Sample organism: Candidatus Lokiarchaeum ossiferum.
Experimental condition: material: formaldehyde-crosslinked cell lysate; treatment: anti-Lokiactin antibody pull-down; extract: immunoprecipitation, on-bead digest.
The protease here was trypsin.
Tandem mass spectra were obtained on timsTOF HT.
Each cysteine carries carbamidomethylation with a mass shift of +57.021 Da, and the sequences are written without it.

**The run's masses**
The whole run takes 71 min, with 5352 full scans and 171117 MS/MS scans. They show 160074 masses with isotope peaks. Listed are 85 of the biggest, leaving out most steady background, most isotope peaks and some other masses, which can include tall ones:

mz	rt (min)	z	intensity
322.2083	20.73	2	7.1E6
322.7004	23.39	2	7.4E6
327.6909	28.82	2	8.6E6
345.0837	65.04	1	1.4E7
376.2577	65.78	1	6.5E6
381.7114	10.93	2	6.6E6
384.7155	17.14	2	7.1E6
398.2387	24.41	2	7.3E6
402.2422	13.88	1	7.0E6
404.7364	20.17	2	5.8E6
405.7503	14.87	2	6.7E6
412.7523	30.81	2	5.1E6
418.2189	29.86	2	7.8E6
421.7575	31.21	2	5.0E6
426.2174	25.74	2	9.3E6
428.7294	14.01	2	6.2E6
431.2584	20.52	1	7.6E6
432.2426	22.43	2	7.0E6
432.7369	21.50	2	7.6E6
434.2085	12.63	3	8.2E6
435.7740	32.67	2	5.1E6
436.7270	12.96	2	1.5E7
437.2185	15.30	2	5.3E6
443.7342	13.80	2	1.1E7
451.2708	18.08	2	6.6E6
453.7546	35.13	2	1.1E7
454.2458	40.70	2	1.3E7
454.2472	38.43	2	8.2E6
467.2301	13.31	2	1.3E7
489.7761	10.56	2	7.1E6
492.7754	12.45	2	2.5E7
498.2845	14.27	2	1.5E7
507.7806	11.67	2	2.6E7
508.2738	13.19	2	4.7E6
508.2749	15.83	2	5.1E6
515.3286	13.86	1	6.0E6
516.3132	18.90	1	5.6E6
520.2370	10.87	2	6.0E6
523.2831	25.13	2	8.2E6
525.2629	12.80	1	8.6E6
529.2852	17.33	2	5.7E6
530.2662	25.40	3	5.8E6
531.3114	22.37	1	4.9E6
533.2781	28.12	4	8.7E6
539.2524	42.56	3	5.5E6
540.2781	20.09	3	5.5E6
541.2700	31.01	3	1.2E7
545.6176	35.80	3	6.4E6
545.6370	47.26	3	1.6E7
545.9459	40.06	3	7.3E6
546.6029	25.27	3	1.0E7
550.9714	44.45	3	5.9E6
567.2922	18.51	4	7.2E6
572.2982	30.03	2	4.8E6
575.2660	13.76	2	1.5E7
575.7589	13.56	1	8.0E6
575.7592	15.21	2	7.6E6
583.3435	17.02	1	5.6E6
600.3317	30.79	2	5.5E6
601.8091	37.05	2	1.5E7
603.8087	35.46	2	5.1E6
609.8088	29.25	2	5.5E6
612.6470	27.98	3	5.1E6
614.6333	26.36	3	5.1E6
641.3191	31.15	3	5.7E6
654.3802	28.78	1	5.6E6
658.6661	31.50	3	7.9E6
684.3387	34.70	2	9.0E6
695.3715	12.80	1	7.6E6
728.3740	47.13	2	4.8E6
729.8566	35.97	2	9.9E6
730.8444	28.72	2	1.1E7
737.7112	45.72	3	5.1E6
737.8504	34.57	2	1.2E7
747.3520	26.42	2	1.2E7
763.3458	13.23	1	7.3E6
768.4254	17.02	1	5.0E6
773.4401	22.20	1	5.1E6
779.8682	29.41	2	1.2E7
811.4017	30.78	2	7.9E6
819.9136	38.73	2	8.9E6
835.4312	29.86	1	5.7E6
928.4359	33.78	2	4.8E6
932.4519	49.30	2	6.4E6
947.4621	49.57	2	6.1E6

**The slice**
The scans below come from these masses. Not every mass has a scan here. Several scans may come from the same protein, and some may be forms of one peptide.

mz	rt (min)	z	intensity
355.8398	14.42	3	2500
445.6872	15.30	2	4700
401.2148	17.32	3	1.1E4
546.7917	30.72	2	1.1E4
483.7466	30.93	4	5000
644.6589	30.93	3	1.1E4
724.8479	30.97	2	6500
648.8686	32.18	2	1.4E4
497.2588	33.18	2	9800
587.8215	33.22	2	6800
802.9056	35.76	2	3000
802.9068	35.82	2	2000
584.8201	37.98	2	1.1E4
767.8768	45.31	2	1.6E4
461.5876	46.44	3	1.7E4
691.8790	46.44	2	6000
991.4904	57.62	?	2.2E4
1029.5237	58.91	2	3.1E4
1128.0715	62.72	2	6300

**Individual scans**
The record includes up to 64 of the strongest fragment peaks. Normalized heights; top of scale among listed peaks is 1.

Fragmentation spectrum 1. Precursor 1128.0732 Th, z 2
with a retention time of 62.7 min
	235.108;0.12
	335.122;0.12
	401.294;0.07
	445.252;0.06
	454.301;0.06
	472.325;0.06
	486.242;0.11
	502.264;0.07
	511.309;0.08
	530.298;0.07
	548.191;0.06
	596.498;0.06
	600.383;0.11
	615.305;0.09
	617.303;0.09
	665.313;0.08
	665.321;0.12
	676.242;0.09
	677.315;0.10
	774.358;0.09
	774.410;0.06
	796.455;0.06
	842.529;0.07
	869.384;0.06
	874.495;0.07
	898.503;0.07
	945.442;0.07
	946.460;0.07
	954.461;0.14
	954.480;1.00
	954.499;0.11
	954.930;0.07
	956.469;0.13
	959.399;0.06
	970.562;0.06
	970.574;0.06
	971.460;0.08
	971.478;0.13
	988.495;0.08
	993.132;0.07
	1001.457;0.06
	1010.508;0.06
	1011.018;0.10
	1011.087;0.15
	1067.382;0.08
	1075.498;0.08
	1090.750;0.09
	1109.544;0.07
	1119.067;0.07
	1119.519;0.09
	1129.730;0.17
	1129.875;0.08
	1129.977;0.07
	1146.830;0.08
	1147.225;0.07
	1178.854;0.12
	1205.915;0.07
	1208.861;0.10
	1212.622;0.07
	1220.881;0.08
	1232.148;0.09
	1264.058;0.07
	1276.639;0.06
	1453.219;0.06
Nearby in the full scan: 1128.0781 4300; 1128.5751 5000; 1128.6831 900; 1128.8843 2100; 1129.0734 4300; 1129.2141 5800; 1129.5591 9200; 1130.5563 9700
Best hit: YAIPGYNFNNMEQLQAIIR
Confidence: near certain, 99%
From: Fructose-bisphosphate aldolase class 2 (NEF87_000622, A0ABY6HN82)
What each peak is: {"b2": 235.108, "y3": 401.294, "b4": 445.252, "y4": 472.325, "b5": 502.264, "y5": 600.383, "b6": 665.321, "y16 2+": 954.480, "y8": 970.562, "y17 2+": 1011.018, "p-H2O 2+": 1119.067}

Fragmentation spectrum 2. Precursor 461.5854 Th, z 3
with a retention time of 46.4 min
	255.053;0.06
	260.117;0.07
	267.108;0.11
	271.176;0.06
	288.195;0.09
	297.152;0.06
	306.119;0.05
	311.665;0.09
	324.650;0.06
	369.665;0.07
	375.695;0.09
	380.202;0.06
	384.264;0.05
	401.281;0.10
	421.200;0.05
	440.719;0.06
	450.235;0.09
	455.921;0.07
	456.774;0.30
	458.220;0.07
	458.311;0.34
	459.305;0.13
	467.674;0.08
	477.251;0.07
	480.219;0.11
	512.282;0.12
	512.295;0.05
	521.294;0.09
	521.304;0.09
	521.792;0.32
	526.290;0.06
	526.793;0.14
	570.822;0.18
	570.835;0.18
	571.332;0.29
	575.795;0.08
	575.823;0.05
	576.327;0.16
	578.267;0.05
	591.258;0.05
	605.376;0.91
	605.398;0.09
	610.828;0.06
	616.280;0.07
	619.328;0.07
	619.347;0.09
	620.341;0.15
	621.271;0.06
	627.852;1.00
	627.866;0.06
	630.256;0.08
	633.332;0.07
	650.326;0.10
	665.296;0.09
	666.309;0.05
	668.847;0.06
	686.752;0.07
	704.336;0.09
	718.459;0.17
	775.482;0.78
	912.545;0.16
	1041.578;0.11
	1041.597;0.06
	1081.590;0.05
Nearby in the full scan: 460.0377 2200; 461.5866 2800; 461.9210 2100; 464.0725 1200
Best hit: GANVEHGIFGIIR
Confidence: near certain, 99%
From: Phosphoenolpyruvate carboxykinase [GTP] (pckG, A0ABY6HWC6)
What each peak is: {"internal-EH": 267.108, "y2-NH3": 271.176, "y3-NH3": 384.264, "y3": 401.281, "p-NH3 3+": 455.921, "y8 2+": 456.774, "y4": 458.311, "internal-NVEH": 480.219, "y9-H2O 2+": 512.295, "y9 2+": 521.294, "y10 2+": 570.835, "b6-NH3": 591.258, "y5": 605.376, "y11-NH3 2+": 619.347, "y11 2+": 627.852, "b7": 665.296, "y6": 718.459, "y7": 775.482, "y8": 912.545, "y9": 1041.578}

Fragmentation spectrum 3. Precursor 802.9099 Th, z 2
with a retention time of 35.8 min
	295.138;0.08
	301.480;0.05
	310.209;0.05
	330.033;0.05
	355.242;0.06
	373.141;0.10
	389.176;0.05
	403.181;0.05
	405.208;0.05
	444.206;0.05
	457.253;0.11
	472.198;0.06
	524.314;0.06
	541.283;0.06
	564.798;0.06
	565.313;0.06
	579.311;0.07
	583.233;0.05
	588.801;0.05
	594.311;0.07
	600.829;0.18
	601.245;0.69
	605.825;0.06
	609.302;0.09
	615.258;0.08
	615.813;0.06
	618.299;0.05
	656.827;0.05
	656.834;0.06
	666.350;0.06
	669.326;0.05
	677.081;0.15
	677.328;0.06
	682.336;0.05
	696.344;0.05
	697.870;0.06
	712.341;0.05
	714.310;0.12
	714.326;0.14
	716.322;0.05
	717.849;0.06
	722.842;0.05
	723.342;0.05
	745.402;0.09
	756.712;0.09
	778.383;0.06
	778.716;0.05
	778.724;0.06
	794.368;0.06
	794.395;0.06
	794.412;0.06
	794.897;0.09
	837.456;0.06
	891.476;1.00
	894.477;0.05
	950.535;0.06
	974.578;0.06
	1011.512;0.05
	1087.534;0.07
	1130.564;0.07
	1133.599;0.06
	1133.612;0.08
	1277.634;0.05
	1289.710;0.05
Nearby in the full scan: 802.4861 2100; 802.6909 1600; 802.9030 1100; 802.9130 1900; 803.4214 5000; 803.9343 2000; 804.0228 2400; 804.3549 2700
Best hit: DAEGVEIPLSHPNAR
Confidence: near certain, 99%
From: Phosphoenolpyruvate carboxykinase [GTP] (pckG, A0ABY6HWC6)
What each peak is: {"b4": 373.141, "a5": 444.206, "y4": 457.253, "b5": 472.198, "b6-H2O": 583.233, "y5": 594.311, "b6": 601.245, "b7": 714.326, "y14 2+": 745.402, "p-NH3 2+": 794.395, "y7": 794.412, "p-NH3 2+ isotope": 794.897, "y8": 891.476, "b10": 1011.512, "b11-H2O": 1130.564, "y10": 1133.612, "y12": 1289.710}

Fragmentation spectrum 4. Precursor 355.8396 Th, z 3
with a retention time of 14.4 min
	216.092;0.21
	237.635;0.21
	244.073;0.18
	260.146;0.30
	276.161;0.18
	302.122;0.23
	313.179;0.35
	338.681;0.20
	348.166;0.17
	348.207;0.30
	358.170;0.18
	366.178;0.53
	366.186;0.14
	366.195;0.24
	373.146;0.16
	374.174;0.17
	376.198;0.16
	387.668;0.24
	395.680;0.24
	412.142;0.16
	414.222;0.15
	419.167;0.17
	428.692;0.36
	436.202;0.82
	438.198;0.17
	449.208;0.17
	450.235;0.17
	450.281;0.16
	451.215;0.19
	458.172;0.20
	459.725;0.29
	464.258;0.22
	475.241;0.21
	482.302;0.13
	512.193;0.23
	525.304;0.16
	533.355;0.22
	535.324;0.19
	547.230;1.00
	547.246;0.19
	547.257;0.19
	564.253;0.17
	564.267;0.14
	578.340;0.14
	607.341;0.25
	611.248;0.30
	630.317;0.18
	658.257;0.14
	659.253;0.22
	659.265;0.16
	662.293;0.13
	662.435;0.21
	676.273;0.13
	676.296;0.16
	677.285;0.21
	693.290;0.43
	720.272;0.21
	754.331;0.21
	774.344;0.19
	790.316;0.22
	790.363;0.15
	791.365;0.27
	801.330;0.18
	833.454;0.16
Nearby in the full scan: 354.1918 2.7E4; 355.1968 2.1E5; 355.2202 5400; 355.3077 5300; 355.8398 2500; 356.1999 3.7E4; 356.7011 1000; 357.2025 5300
Best hit: FKPEQCTR
Confidence: near certain, 98%
From: Fructose-bisphosphate aldolase class 2 (NEF87_000622, A0ABY6HN82)
What each peak is: {"y2": 276.161, "b6 2+": 395.680, "y3-NH3": 419.167, "y3": 436.202, "y7-NH3 2+": 451.215, "y7 2+": 459.725, "y4-NH3": 547.230, "y4": 564.253, "b5": 630.317, "y5-NH3": 676.273, "y5": 693.290, "b6": 790.363}

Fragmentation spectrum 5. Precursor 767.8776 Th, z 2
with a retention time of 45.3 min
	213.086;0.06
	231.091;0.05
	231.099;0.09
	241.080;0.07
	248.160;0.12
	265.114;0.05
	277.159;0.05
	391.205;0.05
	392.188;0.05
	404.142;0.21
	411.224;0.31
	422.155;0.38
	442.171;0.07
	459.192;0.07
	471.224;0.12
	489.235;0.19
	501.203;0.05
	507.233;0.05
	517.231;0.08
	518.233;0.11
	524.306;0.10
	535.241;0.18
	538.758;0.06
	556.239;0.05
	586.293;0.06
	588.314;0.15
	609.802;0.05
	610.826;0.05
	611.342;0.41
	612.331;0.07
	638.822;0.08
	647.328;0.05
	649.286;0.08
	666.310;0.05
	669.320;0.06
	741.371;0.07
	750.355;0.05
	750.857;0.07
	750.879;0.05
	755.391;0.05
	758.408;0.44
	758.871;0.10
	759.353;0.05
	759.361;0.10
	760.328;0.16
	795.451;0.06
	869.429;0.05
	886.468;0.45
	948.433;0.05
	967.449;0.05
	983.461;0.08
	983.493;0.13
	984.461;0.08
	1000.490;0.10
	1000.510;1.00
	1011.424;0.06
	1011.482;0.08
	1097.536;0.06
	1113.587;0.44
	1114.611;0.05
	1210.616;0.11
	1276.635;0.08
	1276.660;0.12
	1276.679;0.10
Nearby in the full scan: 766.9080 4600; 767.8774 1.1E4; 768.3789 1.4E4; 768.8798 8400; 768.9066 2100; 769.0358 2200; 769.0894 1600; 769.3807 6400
Best hit: EEYINQFSIYTK
Confidence: near certain, 99%
From: Phosphoenolpyruvate carboxykinase [GTP] (pckG, A0ABY6HWC6)
What each peak is: {"a2": 231.099, "b2-H2O": 241.080, "y2": 248.160, "b3-H2O": 404.142, "y3": 411.224, "b3": 422.155, "b4-H2O": 517.231, "y4": 524.306, "b4": 535.241, "y5": 611.342, "y10 2+": 638.822, "b5": 649.286, "y6-NH3": 741.371, "y6": 758.408, "p-H2O 2+": 758.871, "p-NH3 2+": 759.361, "b6-NH3": 760.328, "y7-NH3": 869.429, "y7": 886.468, "y8-NH3": 983.493, "y8": 1000.510, "y9": 1113.587, "y10": 1276.660}

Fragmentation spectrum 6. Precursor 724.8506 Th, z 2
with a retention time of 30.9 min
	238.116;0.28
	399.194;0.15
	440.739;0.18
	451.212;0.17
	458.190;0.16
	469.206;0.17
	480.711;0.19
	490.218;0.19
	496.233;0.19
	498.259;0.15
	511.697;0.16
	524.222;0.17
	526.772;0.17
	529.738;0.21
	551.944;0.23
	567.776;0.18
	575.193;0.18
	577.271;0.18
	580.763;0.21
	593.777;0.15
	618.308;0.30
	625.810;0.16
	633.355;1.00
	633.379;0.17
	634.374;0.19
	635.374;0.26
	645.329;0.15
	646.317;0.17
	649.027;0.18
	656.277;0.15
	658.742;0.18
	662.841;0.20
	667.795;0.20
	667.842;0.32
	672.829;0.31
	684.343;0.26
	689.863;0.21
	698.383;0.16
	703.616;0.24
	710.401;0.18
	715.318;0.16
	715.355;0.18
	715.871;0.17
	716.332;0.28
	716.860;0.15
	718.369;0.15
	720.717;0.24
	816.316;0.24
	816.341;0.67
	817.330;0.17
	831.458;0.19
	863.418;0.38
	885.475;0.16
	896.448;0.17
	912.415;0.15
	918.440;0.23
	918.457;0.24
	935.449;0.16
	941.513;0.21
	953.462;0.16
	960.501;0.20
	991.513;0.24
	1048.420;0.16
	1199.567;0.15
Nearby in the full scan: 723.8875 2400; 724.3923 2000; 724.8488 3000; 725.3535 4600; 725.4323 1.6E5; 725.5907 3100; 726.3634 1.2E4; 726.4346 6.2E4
Best hit: DVNEKDDPEIFK
Confidence: very likely, 90%
From: Phosphoenolpyruvate carboxykinase [GTP] (pckG, A0ABY6HWC6)
What each peak is: {"b4": 458.190, "p-NH3 2+": 716.332, "b7": 816.341, "y7": 863.418, "y8": 991.513}

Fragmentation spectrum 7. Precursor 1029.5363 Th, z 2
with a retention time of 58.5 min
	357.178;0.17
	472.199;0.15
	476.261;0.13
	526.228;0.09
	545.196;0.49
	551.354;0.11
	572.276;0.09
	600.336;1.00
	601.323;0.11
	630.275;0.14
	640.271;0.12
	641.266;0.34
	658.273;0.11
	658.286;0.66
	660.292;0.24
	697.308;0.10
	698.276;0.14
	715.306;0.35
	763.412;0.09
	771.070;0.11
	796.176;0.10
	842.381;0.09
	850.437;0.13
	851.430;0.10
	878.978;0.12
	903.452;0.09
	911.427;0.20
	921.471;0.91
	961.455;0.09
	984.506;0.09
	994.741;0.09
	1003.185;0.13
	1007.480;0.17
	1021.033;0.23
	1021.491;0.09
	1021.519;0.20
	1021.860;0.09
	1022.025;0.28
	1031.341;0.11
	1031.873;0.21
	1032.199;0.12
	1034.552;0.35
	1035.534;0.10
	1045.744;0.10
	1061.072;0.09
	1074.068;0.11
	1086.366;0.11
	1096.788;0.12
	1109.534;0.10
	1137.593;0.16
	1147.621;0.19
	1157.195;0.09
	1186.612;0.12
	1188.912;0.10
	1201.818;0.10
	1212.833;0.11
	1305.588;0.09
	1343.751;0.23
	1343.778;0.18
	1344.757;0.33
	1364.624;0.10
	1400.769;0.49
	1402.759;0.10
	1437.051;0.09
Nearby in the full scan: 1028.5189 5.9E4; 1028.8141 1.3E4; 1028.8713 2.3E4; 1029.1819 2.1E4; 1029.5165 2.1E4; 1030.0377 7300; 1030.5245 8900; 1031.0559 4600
Best hit: WDNEIGPVLIASYPENLK
Confidence: near certain, 99%
From: FUZ/MON1/HPS1 first Longin domain-containing protein (NEF87_000732, A0ABY6HLR8)
What each peak is: {"internal-NEI": 357.178, "b4": 545.196, "y5": 600.336, "b5-H2O": 640.271, "b5-NH3": 641.266, "b5": 658.286, "b6-NH3": 698.276, "b6": 715.306, "y6": 763.412, "y7": 850.437, "y16 2+": 878.978, "y8-H2O": 903.452, "b8": 911.427, "y8": 921.471, "b9-NH3": 1007.480, "p-NH3 2+": 1021.033, "y9": 1034.552, "b10": 1137.593, "y10": 1147.621, "y12": 1343.751, "y12 isotope": 1344.757, "y13": 1400.769}

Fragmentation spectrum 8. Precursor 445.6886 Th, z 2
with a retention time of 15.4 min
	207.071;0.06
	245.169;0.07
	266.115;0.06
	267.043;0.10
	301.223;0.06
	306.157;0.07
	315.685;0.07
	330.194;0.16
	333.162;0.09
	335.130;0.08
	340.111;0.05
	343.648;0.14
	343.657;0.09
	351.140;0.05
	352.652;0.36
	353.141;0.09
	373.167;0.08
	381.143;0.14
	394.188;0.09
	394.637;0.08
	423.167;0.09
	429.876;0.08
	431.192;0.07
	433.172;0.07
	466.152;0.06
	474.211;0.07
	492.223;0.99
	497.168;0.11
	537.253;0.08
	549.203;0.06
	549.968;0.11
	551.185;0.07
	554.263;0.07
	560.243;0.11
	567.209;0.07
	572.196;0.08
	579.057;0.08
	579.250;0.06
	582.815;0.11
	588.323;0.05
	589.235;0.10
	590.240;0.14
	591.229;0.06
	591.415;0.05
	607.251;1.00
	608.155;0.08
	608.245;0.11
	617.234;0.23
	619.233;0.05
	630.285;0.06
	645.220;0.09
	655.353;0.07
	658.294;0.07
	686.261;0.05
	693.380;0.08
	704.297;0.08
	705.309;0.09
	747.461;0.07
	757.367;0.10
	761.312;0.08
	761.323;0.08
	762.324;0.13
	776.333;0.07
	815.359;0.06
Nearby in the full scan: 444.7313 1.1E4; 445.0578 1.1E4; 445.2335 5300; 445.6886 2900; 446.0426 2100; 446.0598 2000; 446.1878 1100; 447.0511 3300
Best hit: EGPDGEMR
Confidence: near certain, 99%
From: Phosphoenolpyruvate carboxykinase [GTP] (pckG, A0ABY6HWC6)
What each peak is: {"b3-H2O": 266.115, "y2": 306.157, "y6-H2O 2+": 343.648, "y6 2+": 352.652, "b4-H2O": 381.143, "y4-H2O": 474.211, "y4": 492.223, "b6-H2O": 567.209, "y5-H2O": 589.235, "y5": 607.251, "y6": 704.297, "y7": 761.323}

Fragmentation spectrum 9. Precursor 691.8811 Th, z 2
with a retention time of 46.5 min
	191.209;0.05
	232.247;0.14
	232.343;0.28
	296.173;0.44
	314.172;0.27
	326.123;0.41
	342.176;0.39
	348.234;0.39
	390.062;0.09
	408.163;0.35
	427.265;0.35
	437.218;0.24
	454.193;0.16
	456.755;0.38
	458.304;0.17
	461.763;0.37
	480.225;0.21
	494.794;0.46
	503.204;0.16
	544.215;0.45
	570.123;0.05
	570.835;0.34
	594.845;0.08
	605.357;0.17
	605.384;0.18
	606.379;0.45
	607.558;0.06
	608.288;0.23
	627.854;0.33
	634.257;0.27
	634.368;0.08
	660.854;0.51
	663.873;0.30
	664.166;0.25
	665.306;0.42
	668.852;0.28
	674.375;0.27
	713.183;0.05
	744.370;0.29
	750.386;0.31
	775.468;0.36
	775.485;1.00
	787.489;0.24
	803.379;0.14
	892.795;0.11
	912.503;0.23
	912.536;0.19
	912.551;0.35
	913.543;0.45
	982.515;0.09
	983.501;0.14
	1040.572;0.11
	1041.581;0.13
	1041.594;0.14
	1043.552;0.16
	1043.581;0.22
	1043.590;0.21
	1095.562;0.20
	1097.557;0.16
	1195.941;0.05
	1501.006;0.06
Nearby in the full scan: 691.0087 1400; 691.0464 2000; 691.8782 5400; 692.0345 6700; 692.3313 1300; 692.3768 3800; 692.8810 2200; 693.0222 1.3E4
The same neutral mass as scan 2, in a different charge state and at about the same time. The peaks in common include scan 2's b7, y4, y5, y7, y8, y9, y10 2+ and y11 2+.
Best hit: GANVEHGIFGIIR
Confidence: near certain, 99%
From: Phosphoenolpyruvate carboxykinase [GTP] (pckG, A0ABY6HWC6)
What each peak is: {"b4": 342.176, "internal-EHGI": 437.218, "b5-NH3": 454.193, "y4": 458.304, "internal-NVEH": 480.225, "y10 2+": 570.835, "y5": 605.384, "b6": 608.288, "y11 2+": 627.854, "b7": 665.306, "y7": 775.485, "y8": 912.536, "y9": 1041.581, "b11": 1095.562}

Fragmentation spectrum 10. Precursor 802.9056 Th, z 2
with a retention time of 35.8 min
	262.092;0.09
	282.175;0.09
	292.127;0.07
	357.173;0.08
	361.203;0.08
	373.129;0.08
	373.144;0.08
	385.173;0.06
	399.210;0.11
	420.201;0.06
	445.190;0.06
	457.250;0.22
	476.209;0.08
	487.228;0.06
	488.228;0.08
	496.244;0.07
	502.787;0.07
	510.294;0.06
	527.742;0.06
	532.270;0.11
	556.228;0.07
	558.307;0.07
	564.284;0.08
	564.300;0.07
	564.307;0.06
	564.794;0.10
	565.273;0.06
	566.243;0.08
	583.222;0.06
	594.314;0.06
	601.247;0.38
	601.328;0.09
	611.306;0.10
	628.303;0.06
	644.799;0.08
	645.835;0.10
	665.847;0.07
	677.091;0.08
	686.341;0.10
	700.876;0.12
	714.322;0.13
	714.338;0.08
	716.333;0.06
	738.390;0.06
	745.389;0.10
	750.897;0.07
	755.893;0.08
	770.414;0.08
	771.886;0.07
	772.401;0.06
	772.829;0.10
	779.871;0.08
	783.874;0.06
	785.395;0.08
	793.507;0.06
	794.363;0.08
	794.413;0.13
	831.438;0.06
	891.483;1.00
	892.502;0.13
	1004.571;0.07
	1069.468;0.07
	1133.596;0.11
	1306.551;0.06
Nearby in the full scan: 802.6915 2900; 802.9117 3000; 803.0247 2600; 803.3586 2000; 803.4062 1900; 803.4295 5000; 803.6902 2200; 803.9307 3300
Same precursor as scan 3 and at about the same time. Recurring here: that scan's b6, b7, y4, y5, y7, y8, y10 and y14 2+.
Best hit: DAEGVEIPLSHPNAR
Confidence: near certain, 99%
From: Phosphoenolpyruvate carboxykinase [GTP] (pckG, A0ABY6HWC6)
What each peak is: {"b4": 373.129, "internal-HPNA": 420.201, "y4": 457.250, "y9 2+": 502.787, "y10-H2O 2+": 558.307, "y5": 594.314, "b6": 601.247, "a7": 686.341, "y13-H2O 2+": 700.876, "b7": 714.338, "y14 2+": 745.389, "y7": 794.413, "y8": 891.483, "y9": 1004.571, "y10": 1133.596}

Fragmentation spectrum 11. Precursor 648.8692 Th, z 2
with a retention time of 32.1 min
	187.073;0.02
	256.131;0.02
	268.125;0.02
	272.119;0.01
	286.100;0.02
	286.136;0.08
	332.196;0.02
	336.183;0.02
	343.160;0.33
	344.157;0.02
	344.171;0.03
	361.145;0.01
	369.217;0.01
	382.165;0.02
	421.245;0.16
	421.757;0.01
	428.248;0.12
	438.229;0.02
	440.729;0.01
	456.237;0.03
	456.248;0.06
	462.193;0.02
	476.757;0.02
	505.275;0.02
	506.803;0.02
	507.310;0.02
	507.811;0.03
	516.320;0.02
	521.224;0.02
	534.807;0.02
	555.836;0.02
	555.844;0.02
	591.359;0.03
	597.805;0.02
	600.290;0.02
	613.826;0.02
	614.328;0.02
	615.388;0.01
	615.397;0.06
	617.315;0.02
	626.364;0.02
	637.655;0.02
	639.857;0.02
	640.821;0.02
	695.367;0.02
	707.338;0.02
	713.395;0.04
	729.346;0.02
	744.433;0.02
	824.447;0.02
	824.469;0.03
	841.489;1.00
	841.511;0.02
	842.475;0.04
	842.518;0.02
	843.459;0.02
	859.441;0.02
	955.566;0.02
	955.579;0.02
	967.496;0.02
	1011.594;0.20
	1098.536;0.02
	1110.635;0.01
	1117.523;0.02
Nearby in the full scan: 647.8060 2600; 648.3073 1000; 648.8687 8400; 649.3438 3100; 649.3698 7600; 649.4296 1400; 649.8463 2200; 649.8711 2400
Best hit: DAVGIPEAQLRK
Confidence: near certain, 99%
From: Fructose-bisphosphate aldolase class 2 (NEF87_000622, A0ABY6HN82)
What each peak is: {"b2": 187.073, "b3-H2O": 268.125, "b3": 286.136, "b4": 343.160, "y7 2+": 421.245, "a5": 428.248, "b5-H2O": 438.229, "b5": 456.248, "y10 2+": 555.836, "y11 2+": 591.359, "y5": 615.397, "p-H2O 2+": 639.857, "y6": 744.433, "y7-NH3": 824.469, "y7": 841.489, "y9": 1011.594}

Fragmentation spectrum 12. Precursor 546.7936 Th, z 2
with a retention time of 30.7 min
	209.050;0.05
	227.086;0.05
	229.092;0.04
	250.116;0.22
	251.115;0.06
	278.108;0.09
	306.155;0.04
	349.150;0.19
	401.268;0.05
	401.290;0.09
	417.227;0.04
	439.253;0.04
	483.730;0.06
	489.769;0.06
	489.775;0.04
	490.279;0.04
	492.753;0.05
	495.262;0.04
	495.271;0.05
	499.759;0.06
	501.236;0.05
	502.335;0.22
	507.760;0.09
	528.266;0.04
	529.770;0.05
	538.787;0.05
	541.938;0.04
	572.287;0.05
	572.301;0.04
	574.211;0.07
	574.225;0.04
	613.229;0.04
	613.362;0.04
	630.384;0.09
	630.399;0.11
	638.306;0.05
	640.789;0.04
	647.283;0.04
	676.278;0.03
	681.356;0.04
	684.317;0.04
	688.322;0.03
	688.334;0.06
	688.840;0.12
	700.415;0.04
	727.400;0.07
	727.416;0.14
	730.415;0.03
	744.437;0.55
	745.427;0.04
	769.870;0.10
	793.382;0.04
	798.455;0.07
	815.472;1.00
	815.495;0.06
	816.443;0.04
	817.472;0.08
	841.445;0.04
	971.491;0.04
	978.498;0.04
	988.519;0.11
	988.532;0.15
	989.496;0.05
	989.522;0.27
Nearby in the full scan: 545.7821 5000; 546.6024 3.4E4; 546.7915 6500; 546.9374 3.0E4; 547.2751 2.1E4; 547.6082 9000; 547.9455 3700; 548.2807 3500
Best hit: NYANQTLLR
Confidence: near certain, 99%
From: Fructose-bisphosphate aldolase class 2 (NEF87_000622, A0ABY6HN82)
What each peak is: {"a2": 250.116, "b2": 278.108, "b3": 349.150, "y3": 401.290, "y8 2+": 489.769, "y4": 502.335, "b5-NH3": 574.225, "y5-NH3": 613.362, "y5": 630.399, "y6-NH3": 727.416, "y6": 744.437, "y7-NH3": 798.455, "y7": 815.472}

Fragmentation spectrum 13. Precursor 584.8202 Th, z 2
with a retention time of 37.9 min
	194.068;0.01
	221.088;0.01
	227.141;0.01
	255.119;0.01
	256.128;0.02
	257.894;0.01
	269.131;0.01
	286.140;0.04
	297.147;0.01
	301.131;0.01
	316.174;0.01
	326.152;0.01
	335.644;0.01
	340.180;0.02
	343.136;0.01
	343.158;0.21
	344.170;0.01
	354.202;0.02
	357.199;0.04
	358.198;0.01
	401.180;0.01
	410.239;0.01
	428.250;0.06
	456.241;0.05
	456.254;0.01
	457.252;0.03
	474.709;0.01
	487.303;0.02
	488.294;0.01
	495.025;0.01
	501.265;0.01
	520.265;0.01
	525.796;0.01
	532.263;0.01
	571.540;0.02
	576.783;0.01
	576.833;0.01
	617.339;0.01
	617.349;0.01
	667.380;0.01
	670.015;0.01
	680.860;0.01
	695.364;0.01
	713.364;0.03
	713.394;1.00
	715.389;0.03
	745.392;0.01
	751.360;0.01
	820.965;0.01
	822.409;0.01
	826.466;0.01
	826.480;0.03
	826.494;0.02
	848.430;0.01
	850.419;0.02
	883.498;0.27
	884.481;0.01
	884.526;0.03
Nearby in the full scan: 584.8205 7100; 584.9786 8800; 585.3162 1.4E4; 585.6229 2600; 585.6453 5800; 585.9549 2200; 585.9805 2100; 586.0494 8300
Relative to scan 11, this peptide measures about 128.10 Da lighter. Shared peaks include scan 11's b3, b4 and b5. Moved by the same mass, divided by the ion's charge: that scan's y5 to 487.303 (y4 here), y7 to 713.394 (y6 here), y7 2+ to 357.199 (y6 2+ here), y9 to 883.498 (y8 here).
Best hit: DAVGIPEAQLR
Confidence: very likely, 90%
From: Fructose-bisphosphate aldolase class 2 (NEF87_000622, A0ABY6HN82)
What each peak is: {"b3": 286.140, "b4": 343.158, "y6 2+": 357.199, "a5": 428.250, "b5": 456.241, "y4": 487.303, "y6": 713.394, "y7": 826.480, "y8": 883.498}

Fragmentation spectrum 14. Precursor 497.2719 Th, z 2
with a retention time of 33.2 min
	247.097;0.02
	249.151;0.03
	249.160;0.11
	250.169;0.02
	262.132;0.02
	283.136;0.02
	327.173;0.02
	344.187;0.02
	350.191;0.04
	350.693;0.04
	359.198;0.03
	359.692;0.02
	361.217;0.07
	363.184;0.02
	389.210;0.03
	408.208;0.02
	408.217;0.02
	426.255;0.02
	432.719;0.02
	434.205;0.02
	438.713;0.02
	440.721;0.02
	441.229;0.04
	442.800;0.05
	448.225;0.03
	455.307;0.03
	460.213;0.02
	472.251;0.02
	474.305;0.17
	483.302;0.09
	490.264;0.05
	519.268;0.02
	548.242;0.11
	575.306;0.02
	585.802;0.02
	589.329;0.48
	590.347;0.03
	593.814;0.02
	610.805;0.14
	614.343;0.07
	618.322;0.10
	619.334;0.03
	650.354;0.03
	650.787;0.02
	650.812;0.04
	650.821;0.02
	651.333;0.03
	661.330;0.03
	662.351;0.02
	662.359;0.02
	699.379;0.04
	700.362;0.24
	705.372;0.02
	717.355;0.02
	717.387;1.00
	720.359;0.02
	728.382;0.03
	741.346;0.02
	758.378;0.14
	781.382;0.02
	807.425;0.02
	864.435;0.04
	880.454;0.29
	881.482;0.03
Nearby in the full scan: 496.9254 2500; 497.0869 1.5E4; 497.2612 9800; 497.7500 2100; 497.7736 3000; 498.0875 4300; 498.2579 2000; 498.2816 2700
Best hit: LYQDLSRV
Confidence: near certain, 99%
From: FUZ/MON1/HPS1 first Longin domain-containing protein (NEF87_000732, A0ABY6HLR8)
What each peak is: {"a2": 249.160, "y3-NH3": 344.187, "y6-H2O 2+": 350.191, "y6 2+": 359.198, "y3": 361.217, "internal-DLSR": 472.251, "y4": 474.305, "y5": 589.329, "y6-H2O": 699.379, "y6-NH3": 700.362, "y6": 717.387, "b6": 720.359, "y7": 880.454}

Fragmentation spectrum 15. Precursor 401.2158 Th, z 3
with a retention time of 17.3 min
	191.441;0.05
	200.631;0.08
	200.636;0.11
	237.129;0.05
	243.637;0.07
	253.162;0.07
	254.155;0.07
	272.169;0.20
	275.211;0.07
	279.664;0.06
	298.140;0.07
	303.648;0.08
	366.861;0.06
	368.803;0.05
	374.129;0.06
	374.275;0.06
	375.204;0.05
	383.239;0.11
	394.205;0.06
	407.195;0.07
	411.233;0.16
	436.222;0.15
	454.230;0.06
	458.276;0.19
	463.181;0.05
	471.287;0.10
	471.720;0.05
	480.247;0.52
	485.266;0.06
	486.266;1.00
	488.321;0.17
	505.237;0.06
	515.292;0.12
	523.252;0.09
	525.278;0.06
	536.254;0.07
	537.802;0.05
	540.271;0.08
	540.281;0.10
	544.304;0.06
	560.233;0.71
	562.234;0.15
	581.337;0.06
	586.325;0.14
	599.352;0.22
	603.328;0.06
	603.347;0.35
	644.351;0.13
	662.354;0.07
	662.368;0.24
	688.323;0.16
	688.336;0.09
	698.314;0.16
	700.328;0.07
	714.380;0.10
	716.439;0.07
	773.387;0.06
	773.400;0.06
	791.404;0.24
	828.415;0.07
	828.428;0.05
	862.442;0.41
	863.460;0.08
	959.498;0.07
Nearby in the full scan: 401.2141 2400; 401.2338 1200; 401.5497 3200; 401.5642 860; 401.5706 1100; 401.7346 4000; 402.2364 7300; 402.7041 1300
Best hit: NKPAEFDPRK
Confidence: near certain, 99%
From: Fructose-bisphosphate aldolase class 2 (NEF87_000622, A0ABY6HN82)
What each peak is: {"y3 2+": 200.636, "internal-PAE": 298.140, "y3-NH3": 383.239, "b4-NH3": 394.205, "b4": 411.233, "internal-AEFD": 463.181, "y8 2+": 480.247, "y4": 515.292, "b5-NH3": 523.252, "b5": 540.281, "y9 2+": 544.304, "internal-PAEFD": 560.233, "y5-H2O": 644.351, "y5": 662.368, "y6-H2O": 773.400, "y6": 791.404, "y7": 862.442, "y8": 959.498}
Another precursor seems to contribute: LRSEIDNVKK (3+), giving y3 374.275, b4 486.266, y4 488.321, b5 599.352, y5 603.347, b6 714.380, b7 828.415

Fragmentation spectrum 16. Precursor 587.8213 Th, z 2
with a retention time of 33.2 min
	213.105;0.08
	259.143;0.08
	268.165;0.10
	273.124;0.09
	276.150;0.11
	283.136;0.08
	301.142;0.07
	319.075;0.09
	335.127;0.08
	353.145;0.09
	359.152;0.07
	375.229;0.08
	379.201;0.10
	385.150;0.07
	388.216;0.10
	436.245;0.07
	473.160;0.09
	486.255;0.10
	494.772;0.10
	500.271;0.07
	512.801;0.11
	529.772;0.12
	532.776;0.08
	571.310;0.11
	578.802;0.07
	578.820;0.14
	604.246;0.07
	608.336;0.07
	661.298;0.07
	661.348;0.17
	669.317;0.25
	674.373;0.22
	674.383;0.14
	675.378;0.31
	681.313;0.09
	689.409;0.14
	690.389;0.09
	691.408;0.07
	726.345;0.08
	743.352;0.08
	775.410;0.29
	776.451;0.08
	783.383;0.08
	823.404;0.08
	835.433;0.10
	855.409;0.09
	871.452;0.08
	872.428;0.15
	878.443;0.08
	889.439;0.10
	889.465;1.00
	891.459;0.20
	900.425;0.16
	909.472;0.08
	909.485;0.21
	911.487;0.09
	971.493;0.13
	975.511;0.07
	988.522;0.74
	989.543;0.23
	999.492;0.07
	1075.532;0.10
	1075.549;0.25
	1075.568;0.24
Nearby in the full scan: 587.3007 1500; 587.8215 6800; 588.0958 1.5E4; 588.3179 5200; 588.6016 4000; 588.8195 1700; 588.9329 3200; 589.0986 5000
Best hit: VSVNTGDIIEK
Confidence: near certain, 99%
From: S-adenosylmethionine synthase (NEF87_002542, A0ABY6HTQ9)
What each peak is: {"b3-H2O": 268.165, "y7-H2O 2+": 379.201, "y7 2+": 388.216, "y9-NH3 2+": 486.255, "y9 2+": 494.772, "y10-NH3 2+": 529.772, "p-H2O 2+": 578.820, "y6": 674.373, "y7": 775.410, "y8-H2O": 871.452, "y8-NH3": 872.428, "y8": 889.465, "y9-NH3": 971.493, "y9": 988.522, "y10": 1075.568}

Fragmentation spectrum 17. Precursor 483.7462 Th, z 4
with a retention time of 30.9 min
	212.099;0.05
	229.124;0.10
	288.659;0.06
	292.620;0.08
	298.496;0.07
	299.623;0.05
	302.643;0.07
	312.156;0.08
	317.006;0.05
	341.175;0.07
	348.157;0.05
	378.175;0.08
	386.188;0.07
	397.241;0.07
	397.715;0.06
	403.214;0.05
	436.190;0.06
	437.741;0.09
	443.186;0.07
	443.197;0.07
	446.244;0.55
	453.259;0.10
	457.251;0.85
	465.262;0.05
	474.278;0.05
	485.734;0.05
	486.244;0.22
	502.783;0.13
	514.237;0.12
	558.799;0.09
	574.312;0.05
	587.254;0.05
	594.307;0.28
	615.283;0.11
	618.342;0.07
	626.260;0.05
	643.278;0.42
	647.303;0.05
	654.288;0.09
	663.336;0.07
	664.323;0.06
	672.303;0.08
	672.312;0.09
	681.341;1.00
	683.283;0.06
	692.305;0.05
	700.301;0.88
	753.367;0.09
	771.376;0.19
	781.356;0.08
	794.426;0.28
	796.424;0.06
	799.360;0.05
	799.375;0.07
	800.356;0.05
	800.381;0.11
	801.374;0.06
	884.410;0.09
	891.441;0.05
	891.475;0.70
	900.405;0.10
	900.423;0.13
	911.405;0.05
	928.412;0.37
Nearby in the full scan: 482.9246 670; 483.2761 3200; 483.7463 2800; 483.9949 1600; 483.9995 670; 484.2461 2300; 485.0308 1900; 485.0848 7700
Compared with scan 3, this peptide measures about 327.15 Da heavier. Shared peaks include that scan's y4, y5, y7 and y8. Shifted by that mass: scan 3's b4 to 700.301 (b7 here), b6 to 928.412 (b9 here).
Best hit: GNRDAEGVEIPLSHPNAR
Confidence: near certain, 99%
From: Phosphoenolpyruvate carboxykinase [GTP] (pckG, A0ABY6HWC6)
What each peak is: {"y6 2+": 341.175, "y7 2+": 397.715, "internal-SHPN": 436.190, "b4": 443.197, "y8 2+": 446.244, "y4": 457.251, "a5": 486.244, "y9 2+": 502.783, "b5": 514.237, "y10-NH3 2+": 558.799, "y5": 594.307, "a6": 615.283, "b6-NH3": 626.260, "b6": 643.278, "y6-H2O": 663.336, "y6-NH3": 664.323, "a7": 672.303, "y6": 681.341, "b7": 700.301, "a8": 771.376, "b8-H2O": 781.356, "y7": 794.426, "b8": 799.375, "y8": 891.475, "b9": 928.412}

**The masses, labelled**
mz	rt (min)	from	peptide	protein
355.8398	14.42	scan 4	FKPEQCTR	Fructose-bisphosphate aldolase class 2 (A0ABY6HN82)
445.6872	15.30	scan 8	EGPDGEMR	pckG
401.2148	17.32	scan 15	NKPAEFDPRK	Fructose-bisphosphate aldolase class 2 (A0ABY6HN82)
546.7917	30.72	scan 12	NYANQTLLR	Fructose-bisphosphate aldolase class 2 (A0ABY6HN82)
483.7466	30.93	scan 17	GNRDAEGVEIPLSHPNAR	pckG
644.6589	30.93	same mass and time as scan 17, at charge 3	GNRDAEGVEIPLSHPNAR	pckG
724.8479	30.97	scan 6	DVNEKDDPEIFK	pckG
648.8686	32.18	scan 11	DAVGIPEAQLRK	Fructose-bisphosphate aldolase class 2 (A0ABY6HN82)
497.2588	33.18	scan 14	LYQDLSRV	FUZ/MON1/HPS1 first Longin domain-containing protein (A0ABY6HLR8)
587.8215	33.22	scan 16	VSVNTGDIIEK	S-adenosylmethionine synthase (A0ABY6HTQ9)
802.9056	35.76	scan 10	DAEGVEIPLSHPNAR	pckG
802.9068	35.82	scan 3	DAEGVEIPLSHPNAR	pckG
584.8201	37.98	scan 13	DAVGIPEAQLR	Fructose-bisphosphate aldolase class 2 (A0ABY6HN82)
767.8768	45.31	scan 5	EEYINQFSIYTK	pckG
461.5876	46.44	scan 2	GANVEHGIFGIIR	pckG
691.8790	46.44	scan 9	GANVEHGIFGIIR	pckG
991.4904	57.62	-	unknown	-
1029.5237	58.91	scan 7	WDNEIGPVLIASYPENLK	FUZ/MON1/HPS1 first Longin domain-containing protein (A0ABY6HLR8)
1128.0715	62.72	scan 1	YAIPGYNFNNMEQLQAIIR	Fructose-bisphosphate aldolase class 2 (A0ABY6HN82)

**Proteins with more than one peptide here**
- Scans 1, 4, 11, 12, 13 and 15: 6 peptides of Fructose-bisphosphate aldolase class 2 (NEF87_000622, A0ABY6HN82). These scans cover residues 24-42, 61-69, 199-206, 259-270 and 299-308 of its 337 residues.
- Scans 2, 3, 5, 6, 8, 9, 10 and 17: 6 peptides of Phosphoenolpyruvate carboxykinase [GTP] (pckG, A0ABY6HWC6). These scans cover residues 302-334, 380-397 and 569-580 of its 630 residues.
- Scans 7 and 14: 2 peptides of FUZ/MON1/HPS1 first Longin domain-containing protein (NEF87_000732, A0ABY6HLR8). These scans cover residues 10-27 and 118-125 of its 125 residues.